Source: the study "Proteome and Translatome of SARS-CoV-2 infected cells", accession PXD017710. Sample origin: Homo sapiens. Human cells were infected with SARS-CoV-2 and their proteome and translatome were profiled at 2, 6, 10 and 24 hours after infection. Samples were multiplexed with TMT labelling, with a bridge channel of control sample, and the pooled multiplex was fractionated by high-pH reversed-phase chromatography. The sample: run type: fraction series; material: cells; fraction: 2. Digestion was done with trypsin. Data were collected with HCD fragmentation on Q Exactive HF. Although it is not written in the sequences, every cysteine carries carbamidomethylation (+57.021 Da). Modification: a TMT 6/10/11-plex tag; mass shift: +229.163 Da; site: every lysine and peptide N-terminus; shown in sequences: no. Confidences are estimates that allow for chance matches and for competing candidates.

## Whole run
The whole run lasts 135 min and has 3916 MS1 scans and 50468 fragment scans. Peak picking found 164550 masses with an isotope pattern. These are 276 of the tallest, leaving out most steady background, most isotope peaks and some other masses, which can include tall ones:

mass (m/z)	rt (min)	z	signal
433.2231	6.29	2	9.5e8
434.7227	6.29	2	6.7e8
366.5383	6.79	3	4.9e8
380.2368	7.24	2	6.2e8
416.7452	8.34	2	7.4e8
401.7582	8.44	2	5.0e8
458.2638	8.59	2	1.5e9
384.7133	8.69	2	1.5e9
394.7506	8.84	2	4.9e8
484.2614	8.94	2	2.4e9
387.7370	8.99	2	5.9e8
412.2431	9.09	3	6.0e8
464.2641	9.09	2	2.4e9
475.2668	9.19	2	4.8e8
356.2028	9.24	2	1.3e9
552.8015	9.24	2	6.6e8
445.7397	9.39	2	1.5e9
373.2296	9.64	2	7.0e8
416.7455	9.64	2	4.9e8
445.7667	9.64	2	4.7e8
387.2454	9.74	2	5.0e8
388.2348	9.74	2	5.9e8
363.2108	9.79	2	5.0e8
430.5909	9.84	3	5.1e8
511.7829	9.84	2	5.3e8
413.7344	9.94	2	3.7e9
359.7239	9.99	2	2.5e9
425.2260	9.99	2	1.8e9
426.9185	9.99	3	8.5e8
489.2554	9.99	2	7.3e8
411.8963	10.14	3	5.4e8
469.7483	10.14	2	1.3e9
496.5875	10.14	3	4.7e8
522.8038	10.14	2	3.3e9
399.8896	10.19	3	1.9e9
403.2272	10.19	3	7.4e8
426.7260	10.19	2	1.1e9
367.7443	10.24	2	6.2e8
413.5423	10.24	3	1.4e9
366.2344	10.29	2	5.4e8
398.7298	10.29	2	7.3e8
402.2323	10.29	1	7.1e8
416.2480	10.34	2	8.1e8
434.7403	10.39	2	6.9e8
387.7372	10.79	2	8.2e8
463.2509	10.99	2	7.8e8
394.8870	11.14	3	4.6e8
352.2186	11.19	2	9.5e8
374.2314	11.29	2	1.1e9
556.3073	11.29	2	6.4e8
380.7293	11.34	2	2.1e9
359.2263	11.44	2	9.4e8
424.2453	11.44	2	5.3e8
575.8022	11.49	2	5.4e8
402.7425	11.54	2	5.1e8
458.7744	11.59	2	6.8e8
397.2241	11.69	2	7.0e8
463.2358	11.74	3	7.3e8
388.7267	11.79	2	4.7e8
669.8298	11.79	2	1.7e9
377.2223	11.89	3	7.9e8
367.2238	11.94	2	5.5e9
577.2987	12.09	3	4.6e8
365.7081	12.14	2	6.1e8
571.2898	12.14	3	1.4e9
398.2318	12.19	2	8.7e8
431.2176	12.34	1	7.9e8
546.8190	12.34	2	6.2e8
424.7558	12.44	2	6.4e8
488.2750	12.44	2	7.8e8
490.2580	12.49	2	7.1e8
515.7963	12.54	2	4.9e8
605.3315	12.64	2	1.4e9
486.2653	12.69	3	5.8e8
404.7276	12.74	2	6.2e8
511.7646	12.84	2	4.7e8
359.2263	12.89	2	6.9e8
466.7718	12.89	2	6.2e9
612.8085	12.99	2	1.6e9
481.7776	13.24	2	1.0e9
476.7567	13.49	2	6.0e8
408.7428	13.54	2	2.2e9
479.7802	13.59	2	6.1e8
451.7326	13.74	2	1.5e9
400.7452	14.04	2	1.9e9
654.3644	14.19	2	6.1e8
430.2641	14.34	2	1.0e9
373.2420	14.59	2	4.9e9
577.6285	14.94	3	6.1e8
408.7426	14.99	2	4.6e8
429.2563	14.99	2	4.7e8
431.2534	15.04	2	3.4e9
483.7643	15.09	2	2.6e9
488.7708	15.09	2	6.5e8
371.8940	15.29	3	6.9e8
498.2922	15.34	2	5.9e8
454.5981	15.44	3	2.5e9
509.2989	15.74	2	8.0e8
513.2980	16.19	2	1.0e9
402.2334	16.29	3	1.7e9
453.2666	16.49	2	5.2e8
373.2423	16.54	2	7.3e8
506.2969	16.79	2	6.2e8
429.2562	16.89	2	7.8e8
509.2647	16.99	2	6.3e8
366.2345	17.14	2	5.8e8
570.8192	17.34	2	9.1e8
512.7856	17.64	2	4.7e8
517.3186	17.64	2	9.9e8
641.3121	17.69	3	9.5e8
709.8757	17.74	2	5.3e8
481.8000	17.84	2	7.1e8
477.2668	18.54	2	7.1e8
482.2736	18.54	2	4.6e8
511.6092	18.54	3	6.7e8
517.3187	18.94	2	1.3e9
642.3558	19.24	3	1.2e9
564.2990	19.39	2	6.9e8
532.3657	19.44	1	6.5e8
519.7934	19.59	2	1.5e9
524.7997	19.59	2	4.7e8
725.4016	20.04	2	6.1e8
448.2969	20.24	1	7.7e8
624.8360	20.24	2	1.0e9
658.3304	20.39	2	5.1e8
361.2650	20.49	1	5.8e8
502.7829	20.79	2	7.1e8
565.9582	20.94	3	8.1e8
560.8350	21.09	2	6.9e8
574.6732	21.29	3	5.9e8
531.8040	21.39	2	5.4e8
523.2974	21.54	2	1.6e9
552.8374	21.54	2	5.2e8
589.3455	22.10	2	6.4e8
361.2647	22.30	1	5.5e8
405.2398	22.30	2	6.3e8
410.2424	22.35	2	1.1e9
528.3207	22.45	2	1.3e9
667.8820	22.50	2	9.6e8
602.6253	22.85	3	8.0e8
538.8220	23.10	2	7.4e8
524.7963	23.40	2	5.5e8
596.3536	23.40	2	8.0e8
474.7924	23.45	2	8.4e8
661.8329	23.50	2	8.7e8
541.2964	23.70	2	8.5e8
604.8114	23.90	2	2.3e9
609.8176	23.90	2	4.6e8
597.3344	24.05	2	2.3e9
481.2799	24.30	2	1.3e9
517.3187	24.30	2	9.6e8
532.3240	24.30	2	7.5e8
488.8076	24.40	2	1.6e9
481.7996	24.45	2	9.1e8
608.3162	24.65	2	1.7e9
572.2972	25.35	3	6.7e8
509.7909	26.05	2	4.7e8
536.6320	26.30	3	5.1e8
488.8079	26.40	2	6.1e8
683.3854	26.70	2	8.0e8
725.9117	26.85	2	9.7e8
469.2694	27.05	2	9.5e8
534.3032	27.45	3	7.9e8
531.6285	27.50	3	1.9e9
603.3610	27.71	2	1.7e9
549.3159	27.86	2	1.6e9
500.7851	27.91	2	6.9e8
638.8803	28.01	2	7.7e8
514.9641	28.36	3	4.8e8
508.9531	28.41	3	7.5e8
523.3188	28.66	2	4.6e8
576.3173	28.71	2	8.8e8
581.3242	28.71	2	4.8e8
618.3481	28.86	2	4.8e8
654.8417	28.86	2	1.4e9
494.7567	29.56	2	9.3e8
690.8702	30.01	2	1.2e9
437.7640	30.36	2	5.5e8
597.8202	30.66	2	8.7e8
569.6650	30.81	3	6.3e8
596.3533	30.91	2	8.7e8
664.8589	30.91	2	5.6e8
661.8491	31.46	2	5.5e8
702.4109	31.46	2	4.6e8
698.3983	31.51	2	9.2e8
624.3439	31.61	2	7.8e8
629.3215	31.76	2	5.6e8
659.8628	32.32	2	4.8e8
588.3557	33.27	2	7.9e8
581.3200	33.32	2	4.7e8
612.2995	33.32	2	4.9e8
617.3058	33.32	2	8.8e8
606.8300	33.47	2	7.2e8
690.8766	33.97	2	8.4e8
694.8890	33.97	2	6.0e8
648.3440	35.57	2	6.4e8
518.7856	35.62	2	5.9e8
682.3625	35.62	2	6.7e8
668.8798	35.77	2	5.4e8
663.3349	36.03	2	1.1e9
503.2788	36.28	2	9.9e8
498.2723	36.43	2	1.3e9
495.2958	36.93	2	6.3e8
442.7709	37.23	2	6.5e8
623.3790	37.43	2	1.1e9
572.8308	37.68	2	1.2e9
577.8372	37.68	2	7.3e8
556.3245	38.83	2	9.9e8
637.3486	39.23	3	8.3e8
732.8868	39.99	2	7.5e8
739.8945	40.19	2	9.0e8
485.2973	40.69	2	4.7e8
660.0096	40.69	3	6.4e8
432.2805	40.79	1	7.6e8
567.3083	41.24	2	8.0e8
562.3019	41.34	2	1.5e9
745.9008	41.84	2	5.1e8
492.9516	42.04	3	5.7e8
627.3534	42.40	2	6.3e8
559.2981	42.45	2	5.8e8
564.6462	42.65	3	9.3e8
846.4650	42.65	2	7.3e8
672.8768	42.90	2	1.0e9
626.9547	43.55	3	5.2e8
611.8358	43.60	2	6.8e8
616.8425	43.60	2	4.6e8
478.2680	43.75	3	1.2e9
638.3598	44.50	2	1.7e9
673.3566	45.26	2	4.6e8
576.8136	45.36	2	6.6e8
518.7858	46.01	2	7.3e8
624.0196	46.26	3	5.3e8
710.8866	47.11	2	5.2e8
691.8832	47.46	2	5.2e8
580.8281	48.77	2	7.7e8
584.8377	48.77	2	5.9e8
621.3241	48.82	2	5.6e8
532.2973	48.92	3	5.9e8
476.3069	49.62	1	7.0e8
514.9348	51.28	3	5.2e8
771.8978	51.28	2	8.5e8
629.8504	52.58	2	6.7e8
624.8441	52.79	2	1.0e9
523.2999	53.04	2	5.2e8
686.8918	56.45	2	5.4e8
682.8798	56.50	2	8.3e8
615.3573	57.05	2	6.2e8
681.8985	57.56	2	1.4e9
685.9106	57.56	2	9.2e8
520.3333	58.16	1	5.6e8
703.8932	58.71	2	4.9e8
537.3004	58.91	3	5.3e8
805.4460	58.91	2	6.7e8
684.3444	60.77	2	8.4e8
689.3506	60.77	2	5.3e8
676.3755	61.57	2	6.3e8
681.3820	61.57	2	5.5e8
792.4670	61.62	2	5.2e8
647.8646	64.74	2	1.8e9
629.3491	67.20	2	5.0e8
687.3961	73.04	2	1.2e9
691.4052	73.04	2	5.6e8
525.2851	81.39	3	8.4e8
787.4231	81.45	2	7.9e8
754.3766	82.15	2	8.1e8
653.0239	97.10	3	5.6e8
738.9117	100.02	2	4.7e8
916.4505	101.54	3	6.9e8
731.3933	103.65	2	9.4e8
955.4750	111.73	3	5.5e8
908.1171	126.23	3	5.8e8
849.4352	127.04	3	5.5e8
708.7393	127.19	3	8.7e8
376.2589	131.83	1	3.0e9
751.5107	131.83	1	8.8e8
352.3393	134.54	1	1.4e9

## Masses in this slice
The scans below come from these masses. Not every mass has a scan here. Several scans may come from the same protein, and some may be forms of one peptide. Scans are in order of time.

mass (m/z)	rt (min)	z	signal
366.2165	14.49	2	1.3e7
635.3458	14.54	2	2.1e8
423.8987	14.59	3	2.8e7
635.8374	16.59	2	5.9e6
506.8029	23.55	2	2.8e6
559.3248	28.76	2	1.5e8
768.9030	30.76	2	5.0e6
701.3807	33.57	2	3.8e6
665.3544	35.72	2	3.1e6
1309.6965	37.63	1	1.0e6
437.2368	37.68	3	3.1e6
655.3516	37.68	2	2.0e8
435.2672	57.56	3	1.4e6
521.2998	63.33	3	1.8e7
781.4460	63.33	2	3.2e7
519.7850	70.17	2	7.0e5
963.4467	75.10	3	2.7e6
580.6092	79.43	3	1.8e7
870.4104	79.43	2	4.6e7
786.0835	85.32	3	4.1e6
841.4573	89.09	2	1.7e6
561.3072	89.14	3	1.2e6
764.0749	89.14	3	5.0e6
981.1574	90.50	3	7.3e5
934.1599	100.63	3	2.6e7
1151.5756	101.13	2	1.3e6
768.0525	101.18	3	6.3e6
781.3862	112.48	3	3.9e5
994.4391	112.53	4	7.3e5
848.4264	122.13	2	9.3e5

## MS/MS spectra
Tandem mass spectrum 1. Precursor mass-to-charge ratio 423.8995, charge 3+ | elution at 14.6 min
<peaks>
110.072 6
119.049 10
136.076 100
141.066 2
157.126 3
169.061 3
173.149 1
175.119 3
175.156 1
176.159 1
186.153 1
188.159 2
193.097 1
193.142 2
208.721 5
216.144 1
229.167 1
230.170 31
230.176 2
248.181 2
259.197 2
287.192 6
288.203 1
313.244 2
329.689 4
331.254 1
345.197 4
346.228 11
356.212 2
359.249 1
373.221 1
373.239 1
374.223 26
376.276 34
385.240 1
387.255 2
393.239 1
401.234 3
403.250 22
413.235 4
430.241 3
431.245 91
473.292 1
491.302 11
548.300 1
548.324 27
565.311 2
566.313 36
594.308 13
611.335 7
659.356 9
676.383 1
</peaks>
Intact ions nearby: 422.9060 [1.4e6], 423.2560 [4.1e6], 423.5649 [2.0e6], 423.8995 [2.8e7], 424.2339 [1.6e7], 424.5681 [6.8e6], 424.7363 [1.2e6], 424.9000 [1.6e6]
Match: GSGYQGDK, firm
Ions assigned: 136.076 imm Y; 230.170 whole tag; 259.197 a1+; 287.192 b1+; 329.689 y4-H2O++; 346.228 a2+; 356.212 b2-H2O+; 359.249 y1-NH3+; 374.223 b2+; 376.276 y1+; 403.250 a3+; 413.235 b3-H2O+; 431.245 b3+; 473.292 y2-H2O+; 491.302 y2+; 548.324 y3+; 566.313 a4+; 594.308 b4+; 659.356 y4-NH3+; 676.383 y4+

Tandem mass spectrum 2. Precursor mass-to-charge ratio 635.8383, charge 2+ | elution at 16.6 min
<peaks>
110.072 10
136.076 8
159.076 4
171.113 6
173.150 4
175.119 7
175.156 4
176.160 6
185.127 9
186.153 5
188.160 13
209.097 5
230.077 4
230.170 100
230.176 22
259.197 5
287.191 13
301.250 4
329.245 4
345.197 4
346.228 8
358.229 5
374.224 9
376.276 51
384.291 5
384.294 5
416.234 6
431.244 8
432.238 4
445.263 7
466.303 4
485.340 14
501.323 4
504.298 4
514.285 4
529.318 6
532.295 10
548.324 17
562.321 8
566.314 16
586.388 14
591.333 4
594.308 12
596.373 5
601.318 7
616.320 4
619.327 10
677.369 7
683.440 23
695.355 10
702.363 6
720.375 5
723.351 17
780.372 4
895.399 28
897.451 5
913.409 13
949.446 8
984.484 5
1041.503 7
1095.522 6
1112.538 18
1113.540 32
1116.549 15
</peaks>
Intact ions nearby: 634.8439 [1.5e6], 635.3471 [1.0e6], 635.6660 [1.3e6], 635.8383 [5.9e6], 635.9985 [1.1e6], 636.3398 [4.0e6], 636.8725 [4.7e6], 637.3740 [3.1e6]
Relative to scan 1, the neutral mass is about 0.99 Da heavier. Recurring here: that scan's b1+, b2+, b3+, b4+, y1+ and y3+. Moved by the same mass: that scan's y4+ to 677.369.
Match: GSGYQ[Deamidated]GDK, firm
Ions assigned: 136.076 imm Y; 230.170 whole tag; 259.197 a1+; 287.191 b1+; 346.228 a2+; 374.224 b2+; 376.276 y1+; 431.244 b3+; 548.324 y3+; 566.314 a4+; 594.308 b4+; 677.369 y4+; 695.355 a5+; 723.351 b5+; 780.372 b6+; 895.399 b7+; 897.451 y6+; 984.484 y7+

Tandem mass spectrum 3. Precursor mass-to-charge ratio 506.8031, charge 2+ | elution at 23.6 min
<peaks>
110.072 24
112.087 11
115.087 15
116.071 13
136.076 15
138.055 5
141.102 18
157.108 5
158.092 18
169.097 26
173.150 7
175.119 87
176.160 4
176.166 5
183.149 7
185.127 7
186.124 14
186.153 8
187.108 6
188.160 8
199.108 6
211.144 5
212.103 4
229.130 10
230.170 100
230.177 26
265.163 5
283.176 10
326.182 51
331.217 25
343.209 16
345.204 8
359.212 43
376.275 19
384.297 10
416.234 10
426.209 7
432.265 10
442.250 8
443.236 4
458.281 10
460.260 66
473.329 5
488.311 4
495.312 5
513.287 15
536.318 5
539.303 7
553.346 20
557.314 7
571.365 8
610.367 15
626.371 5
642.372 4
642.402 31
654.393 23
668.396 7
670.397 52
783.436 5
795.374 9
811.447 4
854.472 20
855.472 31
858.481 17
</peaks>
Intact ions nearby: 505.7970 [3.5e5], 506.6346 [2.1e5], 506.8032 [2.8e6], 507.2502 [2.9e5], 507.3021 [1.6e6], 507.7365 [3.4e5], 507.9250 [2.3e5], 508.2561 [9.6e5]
Match: ETPLPAR, firm
Ions assigned: 112.087 imm R-NH3; 141.102 internal PA-CO; 157.108 y1-H2O+; 158.092 y1-NH3+; 169.097 internal PA; 175.119 y1+; 183.149 internal PL-CO; 199.108 internal TP; 211.144 internal PL; 229.130 y2-NH3+; 230.170 whole tag; 326.182 y3-NH3+; 331.217 a1+; 343.209 y3+; 359.212 b1+; 432.265 a2+; 442.250 b2-H2O+; 460.260 b2+; 536.318 y5-NH3+; 539.303 b3-H2O+; 553.346 y5+; 557.314 b3+; 642.402 a4+; 654.393 y6+; 670.397 b4+

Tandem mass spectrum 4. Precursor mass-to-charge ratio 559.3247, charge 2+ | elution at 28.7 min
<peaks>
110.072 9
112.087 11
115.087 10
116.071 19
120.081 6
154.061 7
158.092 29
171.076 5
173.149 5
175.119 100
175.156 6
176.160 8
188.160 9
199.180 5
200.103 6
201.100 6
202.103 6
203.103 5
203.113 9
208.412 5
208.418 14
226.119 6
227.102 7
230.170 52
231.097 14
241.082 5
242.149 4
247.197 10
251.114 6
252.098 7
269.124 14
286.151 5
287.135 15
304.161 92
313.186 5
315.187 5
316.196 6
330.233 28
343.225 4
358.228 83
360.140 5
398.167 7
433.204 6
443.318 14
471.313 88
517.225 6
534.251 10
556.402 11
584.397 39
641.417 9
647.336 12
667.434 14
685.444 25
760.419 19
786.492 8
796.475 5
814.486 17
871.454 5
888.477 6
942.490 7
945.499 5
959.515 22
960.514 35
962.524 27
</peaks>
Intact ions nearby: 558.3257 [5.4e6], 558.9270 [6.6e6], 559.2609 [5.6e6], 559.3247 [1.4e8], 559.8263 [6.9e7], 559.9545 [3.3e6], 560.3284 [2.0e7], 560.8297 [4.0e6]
Match: QLITEER, firm
Ions assigned: 112.087 imm R-NH3; 158.092 y1-NH3+; 175.119 y1+; 203.103 internal TE-CO; 230.170 whole tag; 231.097 internal TE; 286.151 y2-H2O+; 287.135 y2-NH3+; 304.161 y2+; 330.233 a1+; 358.228 b1+; 360.140 internal TEE; 433.204 y3+; 443.318 a2+; 471.313 b2+; 517.225 y4-NH3+; 534.251 y4+; 556.402 a3+; 584.397 b3+; 647.336 y5+; 667.434 b4-H2O+; 685.444 b4+; 760.419 y6+; 786.492 a5+; 796.475 b5-H2O+; 814.486 b5+

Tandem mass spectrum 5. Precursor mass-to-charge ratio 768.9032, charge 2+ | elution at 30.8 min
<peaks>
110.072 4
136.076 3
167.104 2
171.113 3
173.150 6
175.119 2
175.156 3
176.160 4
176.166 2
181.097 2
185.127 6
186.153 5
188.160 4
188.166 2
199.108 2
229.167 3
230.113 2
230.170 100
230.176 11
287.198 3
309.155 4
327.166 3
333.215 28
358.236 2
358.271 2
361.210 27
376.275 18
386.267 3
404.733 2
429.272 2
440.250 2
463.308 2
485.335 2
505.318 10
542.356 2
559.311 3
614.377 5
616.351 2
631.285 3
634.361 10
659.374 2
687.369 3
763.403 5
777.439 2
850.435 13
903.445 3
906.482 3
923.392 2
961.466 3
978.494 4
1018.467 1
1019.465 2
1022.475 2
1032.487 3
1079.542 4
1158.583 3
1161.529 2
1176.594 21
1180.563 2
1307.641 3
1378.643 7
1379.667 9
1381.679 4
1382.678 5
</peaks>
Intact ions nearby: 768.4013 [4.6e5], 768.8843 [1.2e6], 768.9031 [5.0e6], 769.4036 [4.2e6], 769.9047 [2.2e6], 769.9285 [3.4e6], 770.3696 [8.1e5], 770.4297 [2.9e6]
Match: MPTQSEEEK, firm
Ions assigned: 230.170 whole tag; 309.155 internal PTQ-H2O; 327.166 internal PTQ; 333.215 a1+; 361.210 b1+; 376.275 y1+; 440.250 b2-H2O+; 505.318 y2+; 559.311 b3+; 616.351 y3-H2O+; 634.361 y3+; 659.374 a4+; 687.369 b4+; 763.403 y4+; 850.435 y5+; 903.445 b6+; 961.466 y6-NH3+; 978.494 y6+; 1032.487 b7+; 1079.542 y7+; 1158.583 y8-H2O+; 1161.529 b8+; 1176.594 y8+

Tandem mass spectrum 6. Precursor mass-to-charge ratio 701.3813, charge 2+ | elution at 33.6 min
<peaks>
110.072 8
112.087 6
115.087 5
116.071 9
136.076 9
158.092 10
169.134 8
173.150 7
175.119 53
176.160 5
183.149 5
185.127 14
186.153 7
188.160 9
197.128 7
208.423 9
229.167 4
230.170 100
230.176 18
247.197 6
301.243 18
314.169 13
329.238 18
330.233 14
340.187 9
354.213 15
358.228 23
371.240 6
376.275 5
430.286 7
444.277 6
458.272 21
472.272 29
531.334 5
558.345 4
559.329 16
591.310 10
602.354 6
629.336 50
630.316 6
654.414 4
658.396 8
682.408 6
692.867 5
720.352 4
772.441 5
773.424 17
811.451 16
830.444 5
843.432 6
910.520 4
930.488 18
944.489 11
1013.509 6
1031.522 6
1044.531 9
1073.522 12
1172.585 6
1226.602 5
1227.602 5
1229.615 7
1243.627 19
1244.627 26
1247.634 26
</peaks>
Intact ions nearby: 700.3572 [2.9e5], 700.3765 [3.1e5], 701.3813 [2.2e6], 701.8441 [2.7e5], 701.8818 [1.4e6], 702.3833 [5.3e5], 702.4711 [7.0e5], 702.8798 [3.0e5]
Match: QNPIEVTSER, firm
Ions assigned: 112.087 imm R-NH3; 158.092 y1-NH3+; 175.119 y1+; 230.170 whole tag; 330.233 a1+; 340.187 internal PIE; 358.228 b1+; 444.277 a2+; 472.272 b2+; 591.310 y5+; 654.414 a4+; 682.408 b4+; 692.867 precursor-NH3++; 720.352 y6+; 811.451 b5+; 910.520 b6+; 930.488 y8+; 1044.531 y9+

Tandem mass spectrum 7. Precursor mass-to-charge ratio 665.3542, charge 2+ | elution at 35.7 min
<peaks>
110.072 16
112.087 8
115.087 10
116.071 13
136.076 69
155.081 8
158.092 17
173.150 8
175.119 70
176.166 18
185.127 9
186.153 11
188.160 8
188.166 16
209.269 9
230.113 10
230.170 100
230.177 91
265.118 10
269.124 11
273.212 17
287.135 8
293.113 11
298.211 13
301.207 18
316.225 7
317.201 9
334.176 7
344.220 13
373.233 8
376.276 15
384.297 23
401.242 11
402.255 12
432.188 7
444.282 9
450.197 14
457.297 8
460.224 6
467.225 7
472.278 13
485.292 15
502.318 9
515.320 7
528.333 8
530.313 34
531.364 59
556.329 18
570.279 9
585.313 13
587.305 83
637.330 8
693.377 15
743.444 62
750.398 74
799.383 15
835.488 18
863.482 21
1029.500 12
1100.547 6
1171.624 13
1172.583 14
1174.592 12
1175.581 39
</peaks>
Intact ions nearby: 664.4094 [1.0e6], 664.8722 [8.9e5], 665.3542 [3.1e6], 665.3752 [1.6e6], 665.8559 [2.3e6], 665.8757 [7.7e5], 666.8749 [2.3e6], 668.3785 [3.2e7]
Match: ATQYGIYER, firm
Ions assigned: 112.087 imm R-NH3; 136.076 imm Y; 158.092 y1-NH3+; 175.119 y1+; 230.170 whole tag; 273.212 a1+; 287.135 y2-NH3+; 301.207 b1+; 334.176 internal YGI; 402.255 b2+; 450.197 y3-NH3+; 467.225 y3+; 502.318 a3+; 530.313 b3+; 637.330 y5+; 693.377 b4+; 750.398 b5+; 835.488 a6+; 863.482 b6+; 1029.500 y8+

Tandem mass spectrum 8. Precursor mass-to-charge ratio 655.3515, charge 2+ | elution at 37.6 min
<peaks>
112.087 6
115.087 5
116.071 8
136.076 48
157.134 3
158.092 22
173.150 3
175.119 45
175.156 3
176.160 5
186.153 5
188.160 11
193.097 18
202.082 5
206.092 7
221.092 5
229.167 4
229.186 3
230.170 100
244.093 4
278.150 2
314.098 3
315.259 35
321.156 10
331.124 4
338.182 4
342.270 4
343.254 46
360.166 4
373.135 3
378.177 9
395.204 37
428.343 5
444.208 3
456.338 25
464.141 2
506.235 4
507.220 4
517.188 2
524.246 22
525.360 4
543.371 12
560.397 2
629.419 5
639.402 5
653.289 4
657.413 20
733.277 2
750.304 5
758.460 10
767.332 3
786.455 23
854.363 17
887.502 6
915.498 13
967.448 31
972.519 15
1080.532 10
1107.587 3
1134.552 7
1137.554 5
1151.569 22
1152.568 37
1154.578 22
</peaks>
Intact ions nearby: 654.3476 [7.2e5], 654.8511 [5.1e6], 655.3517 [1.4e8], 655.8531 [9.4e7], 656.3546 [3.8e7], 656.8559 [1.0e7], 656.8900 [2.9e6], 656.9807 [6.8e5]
Match: IISNEEGYR, firm
Ions assigned: 112.087 imm R-NH3; 136.076 imm Y; 158.092 y1-NH3+; 175.119 y1+; 193.097 internal GY-CO; 202.082 internal SN; 221.092 internal GY; 230.170 whole tag; 244.093 internal NE; 315.259 a1+; 321.156 y2-NH3+; 331.124 internal SNE; 338.182 y2+; 343.254 b1+; 373.135 internal NEE; 378.177 y3-NH3+; 395.204 y3+; 428.343 a2+; 444.208 internal ISNE; 456.338 b2+; 506.235 y4-H2O+; 507.220 y4-NH3+; 524.246 y4+; 525.360 b3-H2O+; 543.371 b3+; 629.419 a4+; 639.402 b4-H2O+; 653.289 y5+; 657.413 b4+; 750.304 y6-NH3+; 758.460 a5+; 767.332 y6+; 786.455 b5+; 854.363 y7+; 887.502 a6+; 915.498 b6+; 967.448 y8+; 972.519 b7+

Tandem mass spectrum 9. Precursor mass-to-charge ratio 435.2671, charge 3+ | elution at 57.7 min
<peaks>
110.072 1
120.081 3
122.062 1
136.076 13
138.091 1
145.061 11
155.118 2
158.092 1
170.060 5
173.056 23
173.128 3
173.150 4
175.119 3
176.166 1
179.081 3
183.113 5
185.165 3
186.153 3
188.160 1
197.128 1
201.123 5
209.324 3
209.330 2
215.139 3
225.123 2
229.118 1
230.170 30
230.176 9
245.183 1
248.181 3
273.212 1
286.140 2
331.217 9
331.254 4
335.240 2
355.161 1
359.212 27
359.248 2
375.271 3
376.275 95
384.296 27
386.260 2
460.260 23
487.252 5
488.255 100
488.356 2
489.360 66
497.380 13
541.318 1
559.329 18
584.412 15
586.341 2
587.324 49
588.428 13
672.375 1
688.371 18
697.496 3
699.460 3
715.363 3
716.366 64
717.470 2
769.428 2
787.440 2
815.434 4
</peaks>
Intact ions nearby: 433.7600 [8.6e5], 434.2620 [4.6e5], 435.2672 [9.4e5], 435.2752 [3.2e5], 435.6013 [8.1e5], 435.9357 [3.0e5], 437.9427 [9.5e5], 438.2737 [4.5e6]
Match: EEVEVLK, firm
Ions assigned: 201.123 internal EV-CO; 229.118 internal EV; 230.170 whole tag; 245.183 y2++; 331.217 a1+; 359.212 b1+; 359.248 y1-NH3+; 376.275 y1+; 460.260 a2+; 488.255 b2+; 489.360 y2+; 559.329 a3+; 587.324 b3+; 588.428 y3+; 688.371 a4+; 699.460 y4-H2O+; 716.366 b4+; 717.470 y4+; 787.440 a5+; 815.434 b5+

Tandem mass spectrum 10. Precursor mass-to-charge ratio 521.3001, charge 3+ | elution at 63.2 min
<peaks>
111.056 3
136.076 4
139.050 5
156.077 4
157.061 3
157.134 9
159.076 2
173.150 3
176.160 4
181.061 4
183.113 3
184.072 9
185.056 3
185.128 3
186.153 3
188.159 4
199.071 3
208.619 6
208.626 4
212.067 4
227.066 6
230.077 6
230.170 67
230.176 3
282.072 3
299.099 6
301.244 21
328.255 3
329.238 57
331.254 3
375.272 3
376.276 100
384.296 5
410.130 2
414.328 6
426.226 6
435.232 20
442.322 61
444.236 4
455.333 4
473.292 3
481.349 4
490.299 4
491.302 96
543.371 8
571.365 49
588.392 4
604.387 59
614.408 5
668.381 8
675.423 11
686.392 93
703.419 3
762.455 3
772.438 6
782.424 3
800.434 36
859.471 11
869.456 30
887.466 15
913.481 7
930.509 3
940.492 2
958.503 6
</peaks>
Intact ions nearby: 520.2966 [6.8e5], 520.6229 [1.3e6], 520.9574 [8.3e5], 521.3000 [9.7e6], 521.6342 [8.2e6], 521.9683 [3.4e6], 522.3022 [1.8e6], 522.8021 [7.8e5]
Match: VLEDNSALDK, firm
Ions assigned: 157.134 internal AL-CO; 159.076 internal SA; 185.128 internal AL; 230.077 internal DN; 230.170 whole tag; 301.244 a1+; 329.238 b1+; 376.276 y1+; 414.328 a2+; 442.322 b2+; 473.292 y2-H2O+; 491.302 y2+; 543.371 a3+; 571.365 b3+; 604.387 y3+; 668.381 b4-H2O+; 675.423 y4+; 686.392 b4+; 762.455 y5+; 772.438 a5+; 782.424 b5-H2O+; 800.434 b5+; 859.471 y6-NH3+; 869.456 b6-H2O+; 887.466 b6+; 930.509 a7+; 940.492 b7-H2O+; 958.503 b7+

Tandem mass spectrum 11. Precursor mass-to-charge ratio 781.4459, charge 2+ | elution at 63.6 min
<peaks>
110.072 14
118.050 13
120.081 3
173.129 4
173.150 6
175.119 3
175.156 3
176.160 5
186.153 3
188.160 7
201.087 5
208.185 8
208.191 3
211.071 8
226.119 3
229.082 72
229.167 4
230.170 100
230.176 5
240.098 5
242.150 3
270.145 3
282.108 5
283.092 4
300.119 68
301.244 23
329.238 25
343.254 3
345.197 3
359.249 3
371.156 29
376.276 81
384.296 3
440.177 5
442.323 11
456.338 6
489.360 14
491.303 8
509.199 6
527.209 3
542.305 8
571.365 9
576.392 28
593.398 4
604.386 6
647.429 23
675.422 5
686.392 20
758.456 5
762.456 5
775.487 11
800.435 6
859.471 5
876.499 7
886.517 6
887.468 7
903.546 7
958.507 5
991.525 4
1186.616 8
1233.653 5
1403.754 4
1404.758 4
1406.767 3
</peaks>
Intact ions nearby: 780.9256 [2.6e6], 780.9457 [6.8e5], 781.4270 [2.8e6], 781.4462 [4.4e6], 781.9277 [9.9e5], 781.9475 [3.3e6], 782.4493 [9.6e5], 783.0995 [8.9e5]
Same neutral mass as scan 10, in a different charge state and at about the same time. Recurring here: scan 10's b5+, b6+, b7+, y1+, y2+, y3+, y4+ and y5+.
Match: VLEDNSALDK, firm
Ions assigned: 230.170 whole tag; 301.244 a1+; 329.238 b1+; 359.249 y1-NH3+; 376.276 y1+; 442.323 b2+; 491.303 y2+; 571.365 b3+; 604.386 y3+; 675.422 y4+; 686.392 b4+; 762.456 y5+; 800.435 b5+; 859.471 y6-NH3+; 876.499 y6+; 887.468 b6+; 958.507 b7+; 991.525 y7+; 1186.616 b9+; 1233.653 y9+

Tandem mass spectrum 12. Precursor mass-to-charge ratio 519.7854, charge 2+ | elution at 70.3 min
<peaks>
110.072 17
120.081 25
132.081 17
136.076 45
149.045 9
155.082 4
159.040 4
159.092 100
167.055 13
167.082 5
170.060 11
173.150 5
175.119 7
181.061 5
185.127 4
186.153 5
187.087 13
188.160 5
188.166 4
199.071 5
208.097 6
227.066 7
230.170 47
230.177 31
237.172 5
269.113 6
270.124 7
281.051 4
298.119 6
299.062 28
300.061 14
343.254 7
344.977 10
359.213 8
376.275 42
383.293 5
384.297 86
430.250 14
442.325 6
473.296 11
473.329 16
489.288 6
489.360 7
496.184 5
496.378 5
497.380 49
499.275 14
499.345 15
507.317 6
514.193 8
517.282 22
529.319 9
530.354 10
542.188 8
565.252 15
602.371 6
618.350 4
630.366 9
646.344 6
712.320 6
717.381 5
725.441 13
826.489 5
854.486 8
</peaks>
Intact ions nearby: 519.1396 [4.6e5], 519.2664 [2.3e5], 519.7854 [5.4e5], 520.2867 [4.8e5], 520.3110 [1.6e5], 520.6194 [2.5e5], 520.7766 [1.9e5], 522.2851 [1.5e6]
Match: none found

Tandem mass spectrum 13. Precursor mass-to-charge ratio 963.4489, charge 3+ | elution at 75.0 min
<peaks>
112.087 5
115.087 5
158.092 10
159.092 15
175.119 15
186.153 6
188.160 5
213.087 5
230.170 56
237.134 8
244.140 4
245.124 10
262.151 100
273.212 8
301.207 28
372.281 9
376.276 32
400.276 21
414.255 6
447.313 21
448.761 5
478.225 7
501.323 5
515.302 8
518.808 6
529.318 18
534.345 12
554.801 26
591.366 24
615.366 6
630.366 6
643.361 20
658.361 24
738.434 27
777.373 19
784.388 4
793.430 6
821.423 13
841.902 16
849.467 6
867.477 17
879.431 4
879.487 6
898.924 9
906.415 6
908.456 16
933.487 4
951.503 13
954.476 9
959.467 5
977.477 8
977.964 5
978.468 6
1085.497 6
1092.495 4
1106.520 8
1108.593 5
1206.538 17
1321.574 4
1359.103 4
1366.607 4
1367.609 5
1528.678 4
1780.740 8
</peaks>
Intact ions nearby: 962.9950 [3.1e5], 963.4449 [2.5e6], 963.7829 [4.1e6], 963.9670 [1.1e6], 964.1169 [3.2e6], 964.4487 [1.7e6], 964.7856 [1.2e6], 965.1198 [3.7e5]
Match: PSTQPRPDSWGEDNWEGLETDSR, firm
Ions assigned: 112.087 imm R-NH3; 158.092 y1-NH3+; 159.092 imm W; 175.119 y1+; 213.087 internal PD; 230.170 whole tag; 244.140 y2-H2O+; 245.124 y2-NH3+; 262.151 y2+; 414.255 b2+; 448.761 b6++; 478.225 y4+; 515.302 b3+; 554.801 b8++; 615.366 a4+; 643.361 b4+; 777.373 y7+; 784.388 b12++; 841.902 b13++; 879.487 b6-NH3+; 898.924 b14++; 906.415 y8+; 1092.495 y9+; 1108.593 b8+; 1206.538 y10+; 1321.574 y11+; 1780.740 y15+

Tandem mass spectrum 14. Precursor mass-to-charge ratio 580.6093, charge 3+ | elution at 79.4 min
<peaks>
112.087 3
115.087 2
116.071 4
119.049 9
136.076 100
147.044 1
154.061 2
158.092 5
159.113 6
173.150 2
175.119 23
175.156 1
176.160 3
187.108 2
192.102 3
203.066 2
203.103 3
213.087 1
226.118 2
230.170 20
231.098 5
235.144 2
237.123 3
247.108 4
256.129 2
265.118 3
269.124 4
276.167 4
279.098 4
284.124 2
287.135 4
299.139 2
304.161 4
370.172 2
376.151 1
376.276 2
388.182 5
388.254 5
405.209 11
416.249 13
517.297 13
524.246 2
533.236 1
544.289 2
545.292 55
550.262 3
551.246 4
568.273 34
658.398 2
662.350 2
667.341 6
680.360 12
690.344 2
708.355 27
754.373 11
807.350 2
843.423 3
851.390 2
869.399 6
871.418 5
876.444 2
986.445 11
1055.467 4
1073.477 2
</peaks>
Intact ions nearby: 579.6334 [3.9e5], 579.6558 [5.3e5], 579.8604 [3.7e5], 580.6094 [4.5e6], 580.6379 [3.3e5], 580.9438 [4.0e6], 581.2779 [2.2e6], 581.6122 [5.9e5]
Match: WEYYDSVYTER, firm
Ions assigned: 112.087 imm R-NH3; 136.076 imm Y; 158.092 y1-NH3+; 159.113 internal SV-CO; 175.119 y1+; 187.108 internal SV; 203.066 internal DS; 203.103 internal TE-CO; 213.087 internal TE-H2O; 230.170 whole tag; 231.098 internal TE; 237.123 internal YT-CO; 247.108 internal YT-H2O; 265.118 internal YT; 279.098 internal YD; 287.135 y2-NH3+; 304.161 y2+; 388.182 y3-NH3+; 388.254 a1+; 405.209 y3+; 416.249 b1+; 517.297 a2+; 545.292 b2+; 550.262 y4-H2O+; 551.246 y4-NH3+; 568.273 y4+; 667.341 y5+; 680.360 a3+; 690.344 b3-H2O+; 708.355 b3+; 754.373 y6+; 843.423 a4+; 851.390 y7-H2O+; 869.399 y7+; 871.418 b4+; 986.445 b5+; 1055.467 b6-H2O+; 1073.477 b6+

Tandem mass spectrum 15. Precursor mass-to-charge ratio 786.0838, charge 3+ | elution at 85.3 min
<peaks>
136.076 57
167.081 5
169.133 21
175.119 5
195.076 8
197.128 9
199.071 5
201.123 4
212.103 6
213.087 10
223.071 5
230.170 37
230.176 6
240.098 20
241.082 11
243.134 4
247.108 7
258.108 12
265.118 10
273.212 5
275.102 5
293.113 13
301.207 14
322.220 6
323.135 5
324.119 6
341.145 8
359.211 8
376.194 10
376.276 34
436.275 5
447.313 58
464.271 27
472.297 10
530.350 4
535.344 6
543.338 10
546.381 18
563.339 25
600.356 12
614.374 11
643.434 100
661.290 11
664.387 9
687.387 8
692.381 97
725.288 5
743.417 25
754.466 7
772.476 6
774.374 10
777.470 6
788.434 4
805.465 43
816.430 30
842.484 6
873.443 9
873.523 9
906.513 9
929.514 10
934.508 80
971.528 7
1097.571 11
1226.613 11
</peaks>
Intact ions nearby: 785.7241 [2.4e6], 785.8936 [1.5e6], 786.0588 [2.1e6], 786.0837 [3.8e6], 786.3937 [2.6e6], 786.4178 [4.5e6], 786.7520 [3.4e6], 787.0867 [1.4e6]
Match: AYVEIEYEQETEPVAK, firm
Ions assigned: 136.076 imm Y; 169.133 internal PV-CO; 197.128 internal PV; 230.170 whole tag; 240.098 internal EQ-H2O; 243.134 internal EI; 258.108 internal EQ; 265.118 internal EY-CO; 273.212 a1+; 275.102 internal EY-H2O; 293.113 internal EY; 301.207 b1+; 322.220 y4++; 376.276 y1+; 436.275 a2+; 447.313 y2+; 464.271 b2+; 535.344 a3+; 546.381 y3+; 563.339 b3+; 643.434 y4+; 664.387 a4+; 692.381 b4+; 754.466 y5-H2O+; 772.476 y5+; 777.470 a5+; 805.465 b5+; 873.523 y6+; 906.513 a6+; 934.508 b6+; 1097.571 b7+; 1226.613 b8+

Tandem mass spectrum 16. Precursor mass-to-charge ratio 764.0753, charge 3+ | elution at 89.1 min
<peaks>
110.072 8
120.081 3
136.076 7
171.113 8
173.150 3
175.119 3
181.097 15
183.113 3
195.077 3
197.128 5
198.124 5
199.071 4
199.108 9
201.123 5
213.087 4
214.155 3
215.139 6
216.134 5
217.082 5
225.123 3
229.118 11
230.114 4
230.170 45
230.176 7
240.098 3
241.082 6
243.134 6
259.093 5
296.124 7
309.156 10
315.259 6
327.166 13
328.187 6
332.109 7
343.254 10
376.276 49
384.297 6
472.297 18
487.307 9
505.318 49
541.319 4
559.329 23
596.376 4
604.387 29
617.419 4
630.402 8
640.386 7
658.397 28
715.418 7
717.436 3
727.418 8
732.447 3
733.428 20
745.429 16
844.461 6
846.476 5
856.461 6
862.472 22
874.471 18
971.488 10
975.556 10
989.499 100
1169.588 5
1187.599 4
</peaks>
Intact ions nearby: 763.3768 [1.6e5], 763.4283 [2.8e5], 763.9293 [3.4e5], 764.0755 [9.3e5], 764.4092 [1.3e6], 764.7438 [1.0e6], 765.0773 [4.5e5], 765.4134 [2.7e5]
Match: LESVSEDPTQLEEVEK, firm
Ions assigned: 171.113 internal PT-CO; 181.097 internal PT-H2O; 199.071 internal ES-H2O; 199.108 internal PT; 201.123 internal EV-CO; 213.087 internal DP; 215.139 internal LE-CO; 217.082 internal ES; 225.123 internal LE-H2O; 229.118 internal EV; 230.114 internal TQ; 230.170 whole tag; 241.082 internal EE-H2O; 243.134 internal LE; 259.093 internal EE; 309.156 internal PTQ-H2O; 315.259 a1+; 327.166 internal PTQ; 332.109 internal SED; 343.254 b1+; 376.276 y1+; 472.297 b2+; 487.307 y2-H2O+; 505.318 y2+; 541.319 b3-H2O+; 559.329 b3+; 604.387 y3+; 630.402 a4+; 640.386 b4-H2O+; 658.397 b4+; 715.418 y4-H2O+; 717.436 a5+; 727.418 b5-H2O+; 733.428 y4+; 745.429 b5+; 844.461 y5-H2O+; 846.476 a6+; 856.461 b6-H2O+; 862.472 y5+; 874.471 b6+; 971.488 b7-H2O+; 975.556 y6+; 989.499 b7+; 1169.588 b9-H2O+; 1187.599 b9+

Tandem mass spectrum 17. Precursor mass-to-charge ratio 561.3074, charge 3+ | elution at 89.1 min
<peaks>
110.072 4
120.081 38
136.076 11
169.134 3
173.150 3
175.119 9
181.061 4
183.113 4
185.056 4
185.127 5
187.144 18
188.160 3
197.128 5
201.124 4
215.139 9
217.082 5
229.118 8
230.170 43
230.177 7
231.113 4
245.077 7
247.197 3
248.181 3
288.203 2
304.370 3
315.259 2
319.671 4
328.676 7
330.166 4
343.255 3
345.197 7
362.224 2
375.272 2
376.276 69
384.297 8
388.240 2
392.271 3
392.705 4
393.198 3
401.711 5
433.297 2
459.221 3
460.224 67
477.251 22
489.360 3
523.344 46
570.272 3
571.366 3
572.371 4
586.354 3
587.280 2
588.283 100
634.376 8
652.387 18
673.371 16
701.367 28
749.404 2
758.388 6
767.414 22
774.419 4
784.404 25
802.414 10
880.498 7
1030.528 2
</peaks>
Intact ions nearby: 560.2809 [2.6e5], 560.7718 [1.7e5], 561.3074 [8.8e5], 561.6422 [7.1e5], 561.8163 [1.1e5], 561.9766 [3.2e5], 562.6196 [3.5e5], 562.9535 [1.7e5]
Match: DDQITLDEFK, firm
Ions assigned: 120.081 imm F; 187.144 internal IT-CO; 197.128 internal IT-H2O; 201.124 internal LD-CO; 215.139 internal IT; 217.082 internal DE-CO; 229.118 internal LD; 230.170 whole tag; 245.077 internal DE; 330.166 internal TLD; 345.197 b1+; 376.276 y1+; 460.224 b2+; 523.344 y2+; 570.272 b3-H2O+; 588.283 b3+; 634.376 y3-H2O+; 652.387 y3+; 673.371 a4+; 701.367 b4+; 749.404 y4-H2O+; 767.414 y4+; 774.419 a5+; 784.404 b5-H2O+; 802.414 b5+; 880.498 y5+; 1030.528 b7+

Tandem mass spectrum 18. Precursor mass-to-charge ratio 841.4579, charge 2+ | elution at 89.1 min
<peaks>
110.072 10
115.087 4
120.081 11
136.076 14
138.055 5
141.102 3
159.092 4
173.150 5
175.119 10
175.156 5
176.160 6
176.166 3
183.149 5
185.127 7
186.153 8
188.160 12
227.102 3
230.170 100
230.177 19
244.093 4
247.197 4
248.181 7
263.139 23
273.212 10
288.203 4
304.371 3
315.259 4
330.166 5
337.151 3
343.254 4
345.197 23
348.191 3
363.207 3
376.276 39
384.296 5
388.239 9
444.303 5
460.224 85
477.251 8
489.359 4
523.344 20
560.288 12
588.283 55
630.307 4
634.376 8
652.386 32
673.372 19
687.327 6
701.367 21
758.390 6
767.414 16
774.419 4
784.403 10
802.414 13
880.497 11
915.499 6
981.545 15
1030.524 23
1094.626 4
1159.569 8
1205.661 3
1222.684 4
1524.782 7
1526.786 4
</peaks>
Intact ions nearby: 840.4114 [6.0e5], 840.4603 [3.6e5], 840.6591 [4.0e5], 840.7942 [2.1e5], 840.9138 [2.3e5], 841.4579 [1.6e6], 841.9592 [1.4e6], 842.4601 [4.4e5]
The same neutral mass as scan 17, at another charge and at about the same time. Recurring here: scan 17's b4+, b5+, b7+, y1+, y2+, y3+, y4+ and y5+.
Match: DDQITLDEFK, firm
Ions assigned: 120.081 imm F; 230.170 whole tag; 244.093 internal DQ; 330.166 internal TLD; 345.197 b1+; 376.276 y1+; 460.224 b2+; 523.344 y2+; 560.288 a3+; 588.283 b3+; 634.376 y3-H2O+; 652.386 y3+; 673.372 a4+; 701.367 b4+; 767.414 y4+; 774.419 a5+; 784.403 b5-H2O+; 802.414 b5+; 880.497 y5+; 915.499 b6+; 981.545 y6+; 1030.524 b7+; 1094.626 y7+; 1159.569 b8+; 1205.661 y8-NH3+; 1222.684 y8+

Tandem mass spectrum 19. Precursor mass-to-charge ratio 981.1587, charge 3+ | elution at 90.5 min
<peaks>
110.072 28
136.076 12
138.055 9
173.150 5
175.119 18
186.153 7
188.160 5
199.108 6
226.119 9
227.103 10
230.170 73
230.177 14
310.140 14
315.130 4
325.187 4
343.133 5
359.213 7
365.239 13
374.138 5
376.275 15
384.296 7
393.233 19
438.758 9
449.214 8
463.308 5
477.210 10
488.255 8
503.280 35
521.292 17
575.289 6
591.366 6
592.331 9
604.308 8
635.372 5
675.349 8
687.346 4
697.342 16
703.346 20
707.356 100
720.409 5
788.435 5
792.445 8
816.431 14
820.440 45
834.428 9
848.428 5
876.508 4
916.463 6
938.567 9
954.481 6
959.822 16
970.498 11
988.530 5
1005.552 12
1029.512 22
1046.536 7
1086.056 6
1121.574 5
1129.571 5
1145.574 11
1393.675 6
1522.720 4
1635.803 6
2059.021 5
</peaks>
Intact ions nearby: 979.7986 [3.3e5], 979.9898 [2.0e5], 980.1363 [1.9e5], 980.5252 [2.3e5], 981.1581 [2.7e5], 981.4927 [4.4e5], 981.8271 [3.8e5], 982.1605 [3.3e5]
Match: YQADIPEM[Oxidation]LLEGESDEREQSK, firm
Ions assigned: 136.076 imm Y; 199.108 internal PE-CO; 227.103 internal PE; 230.170 whole tag; 315.130 internal QAD; 365.239 a1+; 374.138 internal PEM[Oxidation]; 376.275 y1+; 393.233 b1+; 438.758 y5++; 463.308 y2+; 503.280 y6++; 521.292 b2+; 591.366 y3+; 592.331 b3+; 604.308 y8++; 697.342 y10++; 707.356 b4+; 720.409 y4+; 792.445 a5+; 820.440 b5+; 876.508 y5+; 959.822 precursor-CH4SO+++; 988.530 y6-NH3+; 1005.552 y6+; 1029.512 b7-NH3+; 1046.536 b7+; 1129.571 b8-CH4SO+; 1393.675 y10+; 1522.720 y11+; 1635.803 y12+

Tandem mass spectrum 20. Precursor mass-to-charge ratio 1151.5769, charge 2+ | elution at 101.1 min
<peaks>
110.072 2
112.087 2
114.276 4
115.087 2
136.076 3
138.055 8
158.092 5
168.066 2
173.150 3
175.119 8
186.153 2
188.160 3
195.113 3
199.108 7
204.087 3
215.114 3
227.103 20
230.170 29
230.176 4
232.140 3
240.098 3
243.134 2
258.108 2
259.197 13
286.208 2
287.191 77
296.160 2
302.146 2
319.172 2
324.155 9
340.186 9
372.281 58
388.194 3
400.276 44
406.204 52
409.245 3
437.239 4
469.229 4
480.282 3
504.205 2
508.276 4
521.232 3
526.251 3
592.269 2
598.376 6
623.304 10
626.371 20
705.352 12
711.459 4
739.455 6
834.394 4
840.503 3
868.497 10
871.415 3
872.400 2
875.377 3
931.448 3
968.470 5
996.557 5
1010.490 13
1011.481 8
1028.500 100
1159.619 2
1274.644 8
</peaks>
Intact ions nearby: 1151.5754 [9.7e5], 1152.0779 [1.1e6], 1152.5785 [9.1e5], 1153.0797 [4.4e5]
Match: GIPELEQYDPPELADSSGR, firm
Ions assigned: 112.087 imm R-NH3; 136.076 imm Y; 158.092 y1-NH3+; 175.119 y1+; 195.113 internal PP; 199.108 internal PE-CO; 215.114 y2-NH3+; 227.103 internal PE; 230.170 whole tag; 232.140 y2+; 240.098 internal EQ-H2O; 243.134 internal EL; 258.108 internal EQ; 259.197 a1+; 287.191 b1+; 302.146 y3-NH3+; 319.172 y3+; 324.155 internal PPE; 340.186 internal IPE; 372.281 a2+; 388.194 y4-H2O+; 400.276 b2+; 406.204 y4+; 437.239 internal PPEL; 469.229 internal PELE; 504.205 y5-NH3+; 508.276 internal PPELA; 521.232 y5+; 526.251 internal PELAD; 592.269 y6+; 598.376 a4+; 623.304 internal PPELAD; 626.371 b4+; 705.352 y7+; 711.459 a5+; 739.455 b5+; 834.394 y8+; 840.503 a6+; 868.497 b6+; 931.448 y9+; 996.557 b7+; 1010.490 y10-H2O+; 1011.481 y10-NH3+; 1028.500 y10+; 1159.619 b8+; 1274.644 b9+

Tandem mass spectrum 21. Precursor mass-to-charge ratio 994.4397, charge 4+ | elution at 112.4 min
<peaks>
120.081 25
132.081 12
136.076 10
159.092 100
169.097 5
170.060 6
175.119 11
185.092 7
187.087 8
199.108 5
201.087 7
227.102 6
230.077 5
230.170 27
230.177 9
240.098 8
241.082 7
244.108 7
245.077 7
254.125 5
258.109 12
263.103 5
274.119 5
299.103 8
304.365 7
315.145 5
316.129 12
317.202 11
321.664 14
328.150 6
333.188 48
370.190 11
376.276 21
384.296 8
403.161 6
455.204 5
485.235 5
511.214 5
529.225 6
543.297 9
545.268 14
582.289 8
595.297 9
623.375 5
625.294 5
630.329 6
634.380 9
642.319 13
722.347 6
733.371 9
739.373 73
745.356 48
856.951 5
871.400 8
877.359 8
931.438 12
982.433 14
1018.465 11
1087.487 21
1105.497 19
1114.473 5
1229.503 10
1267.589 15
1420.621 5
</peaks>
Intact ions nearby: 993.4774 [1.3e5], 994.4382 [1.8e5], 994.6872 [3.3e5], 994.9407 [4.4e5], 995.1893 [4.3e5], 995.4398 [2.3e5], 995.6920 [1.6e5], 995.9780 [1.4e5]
Match: SPESDWSSWEAEGSWEQGWQEPSSQEPPPDGTR, good
Ions assigned: 159.092 imm W; 175.119 y1+; 185.092 internal PS; 199.108 internal PE-CO; 201.087 internal EA; 227.102 internal PE; 230.170 whole tag; 240.098 internal EQ-H2O; 244.108 internal GW; 258.109 internal EQ; 274.119 internal WS; 315.145 internal WQ; 316.129 internal WE; 317.202 b1+; 321.664 y6++; 333.188 y3+; 370.190 y7++; 403.161 internal SWE; 529.225 internal PSSQE; 543.297 b3+; 545.268 y5+; 625.294 y6-NH3+; 630.329 b4+; 642.319 y6+; 722.347 y7-NH3+; 739.373 y7+; 745.356 b5+; 931.438 b6+; 1018.465 b7+; 1087.487 b8-H2O+; 1105.497 b8+; 1267.589 y12+; 1420.621 b10+

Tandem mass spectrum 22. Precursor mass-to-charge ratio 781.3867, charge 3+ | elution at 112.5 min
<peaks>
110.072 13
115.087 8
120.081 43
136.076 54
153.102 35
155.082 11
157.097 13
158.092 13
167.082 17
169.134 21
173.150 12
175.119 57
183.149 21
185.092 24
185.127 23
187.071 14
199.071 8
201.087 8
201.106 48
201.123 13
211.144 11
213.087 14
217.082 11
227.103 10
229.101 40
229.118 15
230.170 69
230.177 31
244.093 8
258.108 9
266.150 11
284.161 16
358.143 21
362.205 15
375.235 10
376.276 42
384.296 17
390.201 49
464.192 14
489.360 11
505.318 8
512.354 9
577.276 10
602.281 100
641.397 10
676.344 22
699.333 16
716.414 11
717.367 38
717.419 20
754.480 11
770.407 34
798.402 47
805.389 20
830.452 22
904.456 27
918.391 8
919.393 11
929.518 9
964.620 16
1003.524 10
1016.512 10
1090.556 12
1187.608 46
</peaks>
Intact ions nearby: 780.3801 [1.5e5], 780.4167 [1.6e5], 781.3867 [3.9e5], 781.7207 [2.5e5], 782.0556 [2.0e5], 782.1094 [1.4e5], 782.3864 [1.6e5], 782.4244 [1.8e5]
Match: CPDPVPMEPSVVEVICER, firm
Ions assigned: 158.092 y1-NH3+; 175.119 y1+; 230.170 whole tag; 266.150 internal PSV-H2O; 284.161 internal PSV; 358.143 internal PME; 362.205 a1+; 390.201 b1+; 464.192 y3+; 577.276 y4+; 602.281 b3+; 676.344 y5+; 699.333 b4+; 770.407 a5+; 798.402 b5+; 805.389 y6+; 904.456 y7+; 1003.524 y8+; 1090.556 y9+; 1187.608 y10+

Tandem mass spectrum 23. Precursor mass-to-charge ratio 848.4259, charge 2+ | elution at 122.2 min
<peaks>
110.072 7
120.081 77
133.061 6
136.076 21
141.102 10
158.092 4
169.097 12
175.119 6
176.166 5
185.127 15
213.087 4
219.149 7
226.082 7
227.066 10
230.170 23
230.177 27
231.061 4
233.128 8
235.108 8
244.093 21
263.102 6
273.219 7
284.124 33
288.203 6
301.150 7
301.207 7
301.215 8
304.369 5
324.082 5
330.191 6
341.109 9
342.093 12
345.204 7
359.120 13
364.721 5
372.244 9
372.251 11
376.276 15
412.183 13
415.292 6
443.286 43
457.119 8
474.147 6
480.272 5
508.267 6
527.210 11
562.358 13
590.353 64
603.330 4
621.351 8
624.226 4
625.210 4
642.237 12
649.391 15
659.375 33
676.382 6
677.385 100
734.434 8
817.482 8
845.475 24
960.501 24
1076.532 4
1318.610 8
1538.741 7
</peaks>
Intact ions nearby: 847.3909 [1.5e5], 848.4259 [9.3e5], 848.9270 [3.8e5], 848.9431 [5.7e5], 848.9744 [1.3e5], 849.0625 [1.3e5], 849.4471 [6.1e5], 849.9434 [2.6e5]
Match: AAAFSPADQDDFVI, firm
Ions assigned: 120.081 imm F; 141.102 internal PA-CO; 169.097 internal PA; 230.170 whole tag; 231.061 internal DD; 235.108 internal FS; 244.093 internal DQ; 263.102 internal DF; 284.124 internal PAD; 301.207 b1+; 359.120 internal DQD; 372.244 b2+; 412.183 internal PADQ; 415.292 a3+; 443.286 b3+; 474.147 internal DQDD; 527.210 internal PADQD; 562.358 a4+; 590.353 b4+; 642.237 internal PADQDD; 649.391 a5+; 659.375 b5-H2O+; 677.385 b5+; 817.482 a7+; 845.475 b7+; 960.501 b8+; 1318.610 b11+

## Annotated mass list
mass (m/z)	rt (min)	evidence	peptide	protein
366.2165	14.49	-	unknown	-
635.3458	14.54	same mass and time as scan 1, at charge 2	GSGYQGDK	DPP4
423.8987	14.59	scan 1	GSGYQGDK	DPP4
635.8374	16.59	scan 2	GSGYQ[Deamidated]GDK	DPP4
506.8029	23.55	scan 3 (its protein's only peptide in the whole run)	ETPLPAR	KLHL36 (rests on one peptide)
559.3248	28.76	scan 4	QLITEER	DPP4
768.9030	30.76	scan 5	MPTQSEEEK	MTA3
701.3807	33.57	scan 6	QNPIEVTSER	TSC22D1
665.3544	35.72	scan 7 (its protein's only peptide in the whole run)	ATQYGIYER	ZDHHC17 (rests on one peptide)
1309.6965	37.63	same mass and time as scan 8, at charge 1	IISNEEGYR	DPP4
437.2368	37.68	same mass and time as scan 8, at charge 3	IISNEEGYR	DPP4
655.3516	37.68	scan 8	IISNEEGYR	DPP4
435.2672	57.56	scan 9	EEVEVLK	TSC22D1 (or a close relative)
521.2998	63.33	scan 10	VLEDNSALDK	DPP4
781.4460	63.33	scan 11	VLEDNSALDK	DPP4
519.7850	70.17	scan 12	unknown	-
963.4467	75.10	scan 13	PSTQPRPDSWGEDNWEGLETDSR	SCYL1
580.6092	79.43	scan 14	WEYYDSVYTER	DPP4
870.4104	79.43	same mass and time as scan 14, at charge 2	WEYYDSVYTER	DPP4
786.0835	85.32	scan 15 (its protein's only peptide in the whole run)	AYVEIEYEQETEPVAK	MAK16 (rests on one peptide)
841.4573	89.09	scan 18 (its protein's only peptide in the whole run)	DDQITLDEFK	VSNL1 (rests on one peptide)
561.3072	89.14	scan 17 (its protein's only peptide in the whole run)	DDQITLDEFK	VSNL1 (rests on one peptide)
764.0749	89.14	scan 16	LESVSEDPTQLEEVEK	SCYL1
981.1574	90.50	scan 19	YQADIPEM[Oxidation]LLEGESDEREQSK	MTA3
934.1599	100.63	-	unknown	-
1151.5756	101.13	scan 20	GIPELEQYDPPELADSSGR	SCYL1
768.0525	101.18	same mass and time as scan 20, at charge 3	GIPELEQYDPPELADSSGR	SCYL1
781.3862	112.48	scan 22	CPDPVPMEPSVVEVICER	VPS51
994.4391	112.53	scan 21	SPESDWSSWEAEGSWEQGWQEPSSQEPPPDGTR	SCYL1
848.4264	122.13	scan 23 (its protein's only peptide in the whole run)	AAAFSPADQDDFVI	SH3BP4 (rests on one peptide)

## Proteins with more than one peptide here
- Scans 1, 2, 4, 8, 10, 11 and 14: 5 peptides of Dipeptidyl peptidase 4 (DPP4, P27487). These scans cover residues 141-147, 374-382, 493-502, 582-589 and 659-669 of its 766 residues.
- Scans 5 and 19: 2 peptides of Metastasis-associated protein MTA3 (MTA3, Q9BTC8). These scans cover residues 156-176 and 418-426 of its 594 residues.
- Scans 6 and 9: 2 peptides of TSC22 domain family protein 1 (TSC22D1, Q15714). These scans cover residues 453-462 and 1001-1007 of its 1073 residues. 1 of the peptides could also come from a close relative.
- Scans 13, 16, 20 and 21: 4 peptides of N-terminal kinase-like protein (SCYL1, Q96KG9). These scans cover residues 177-195, 537-552, 688-720 and 746-768 of its 808 residues.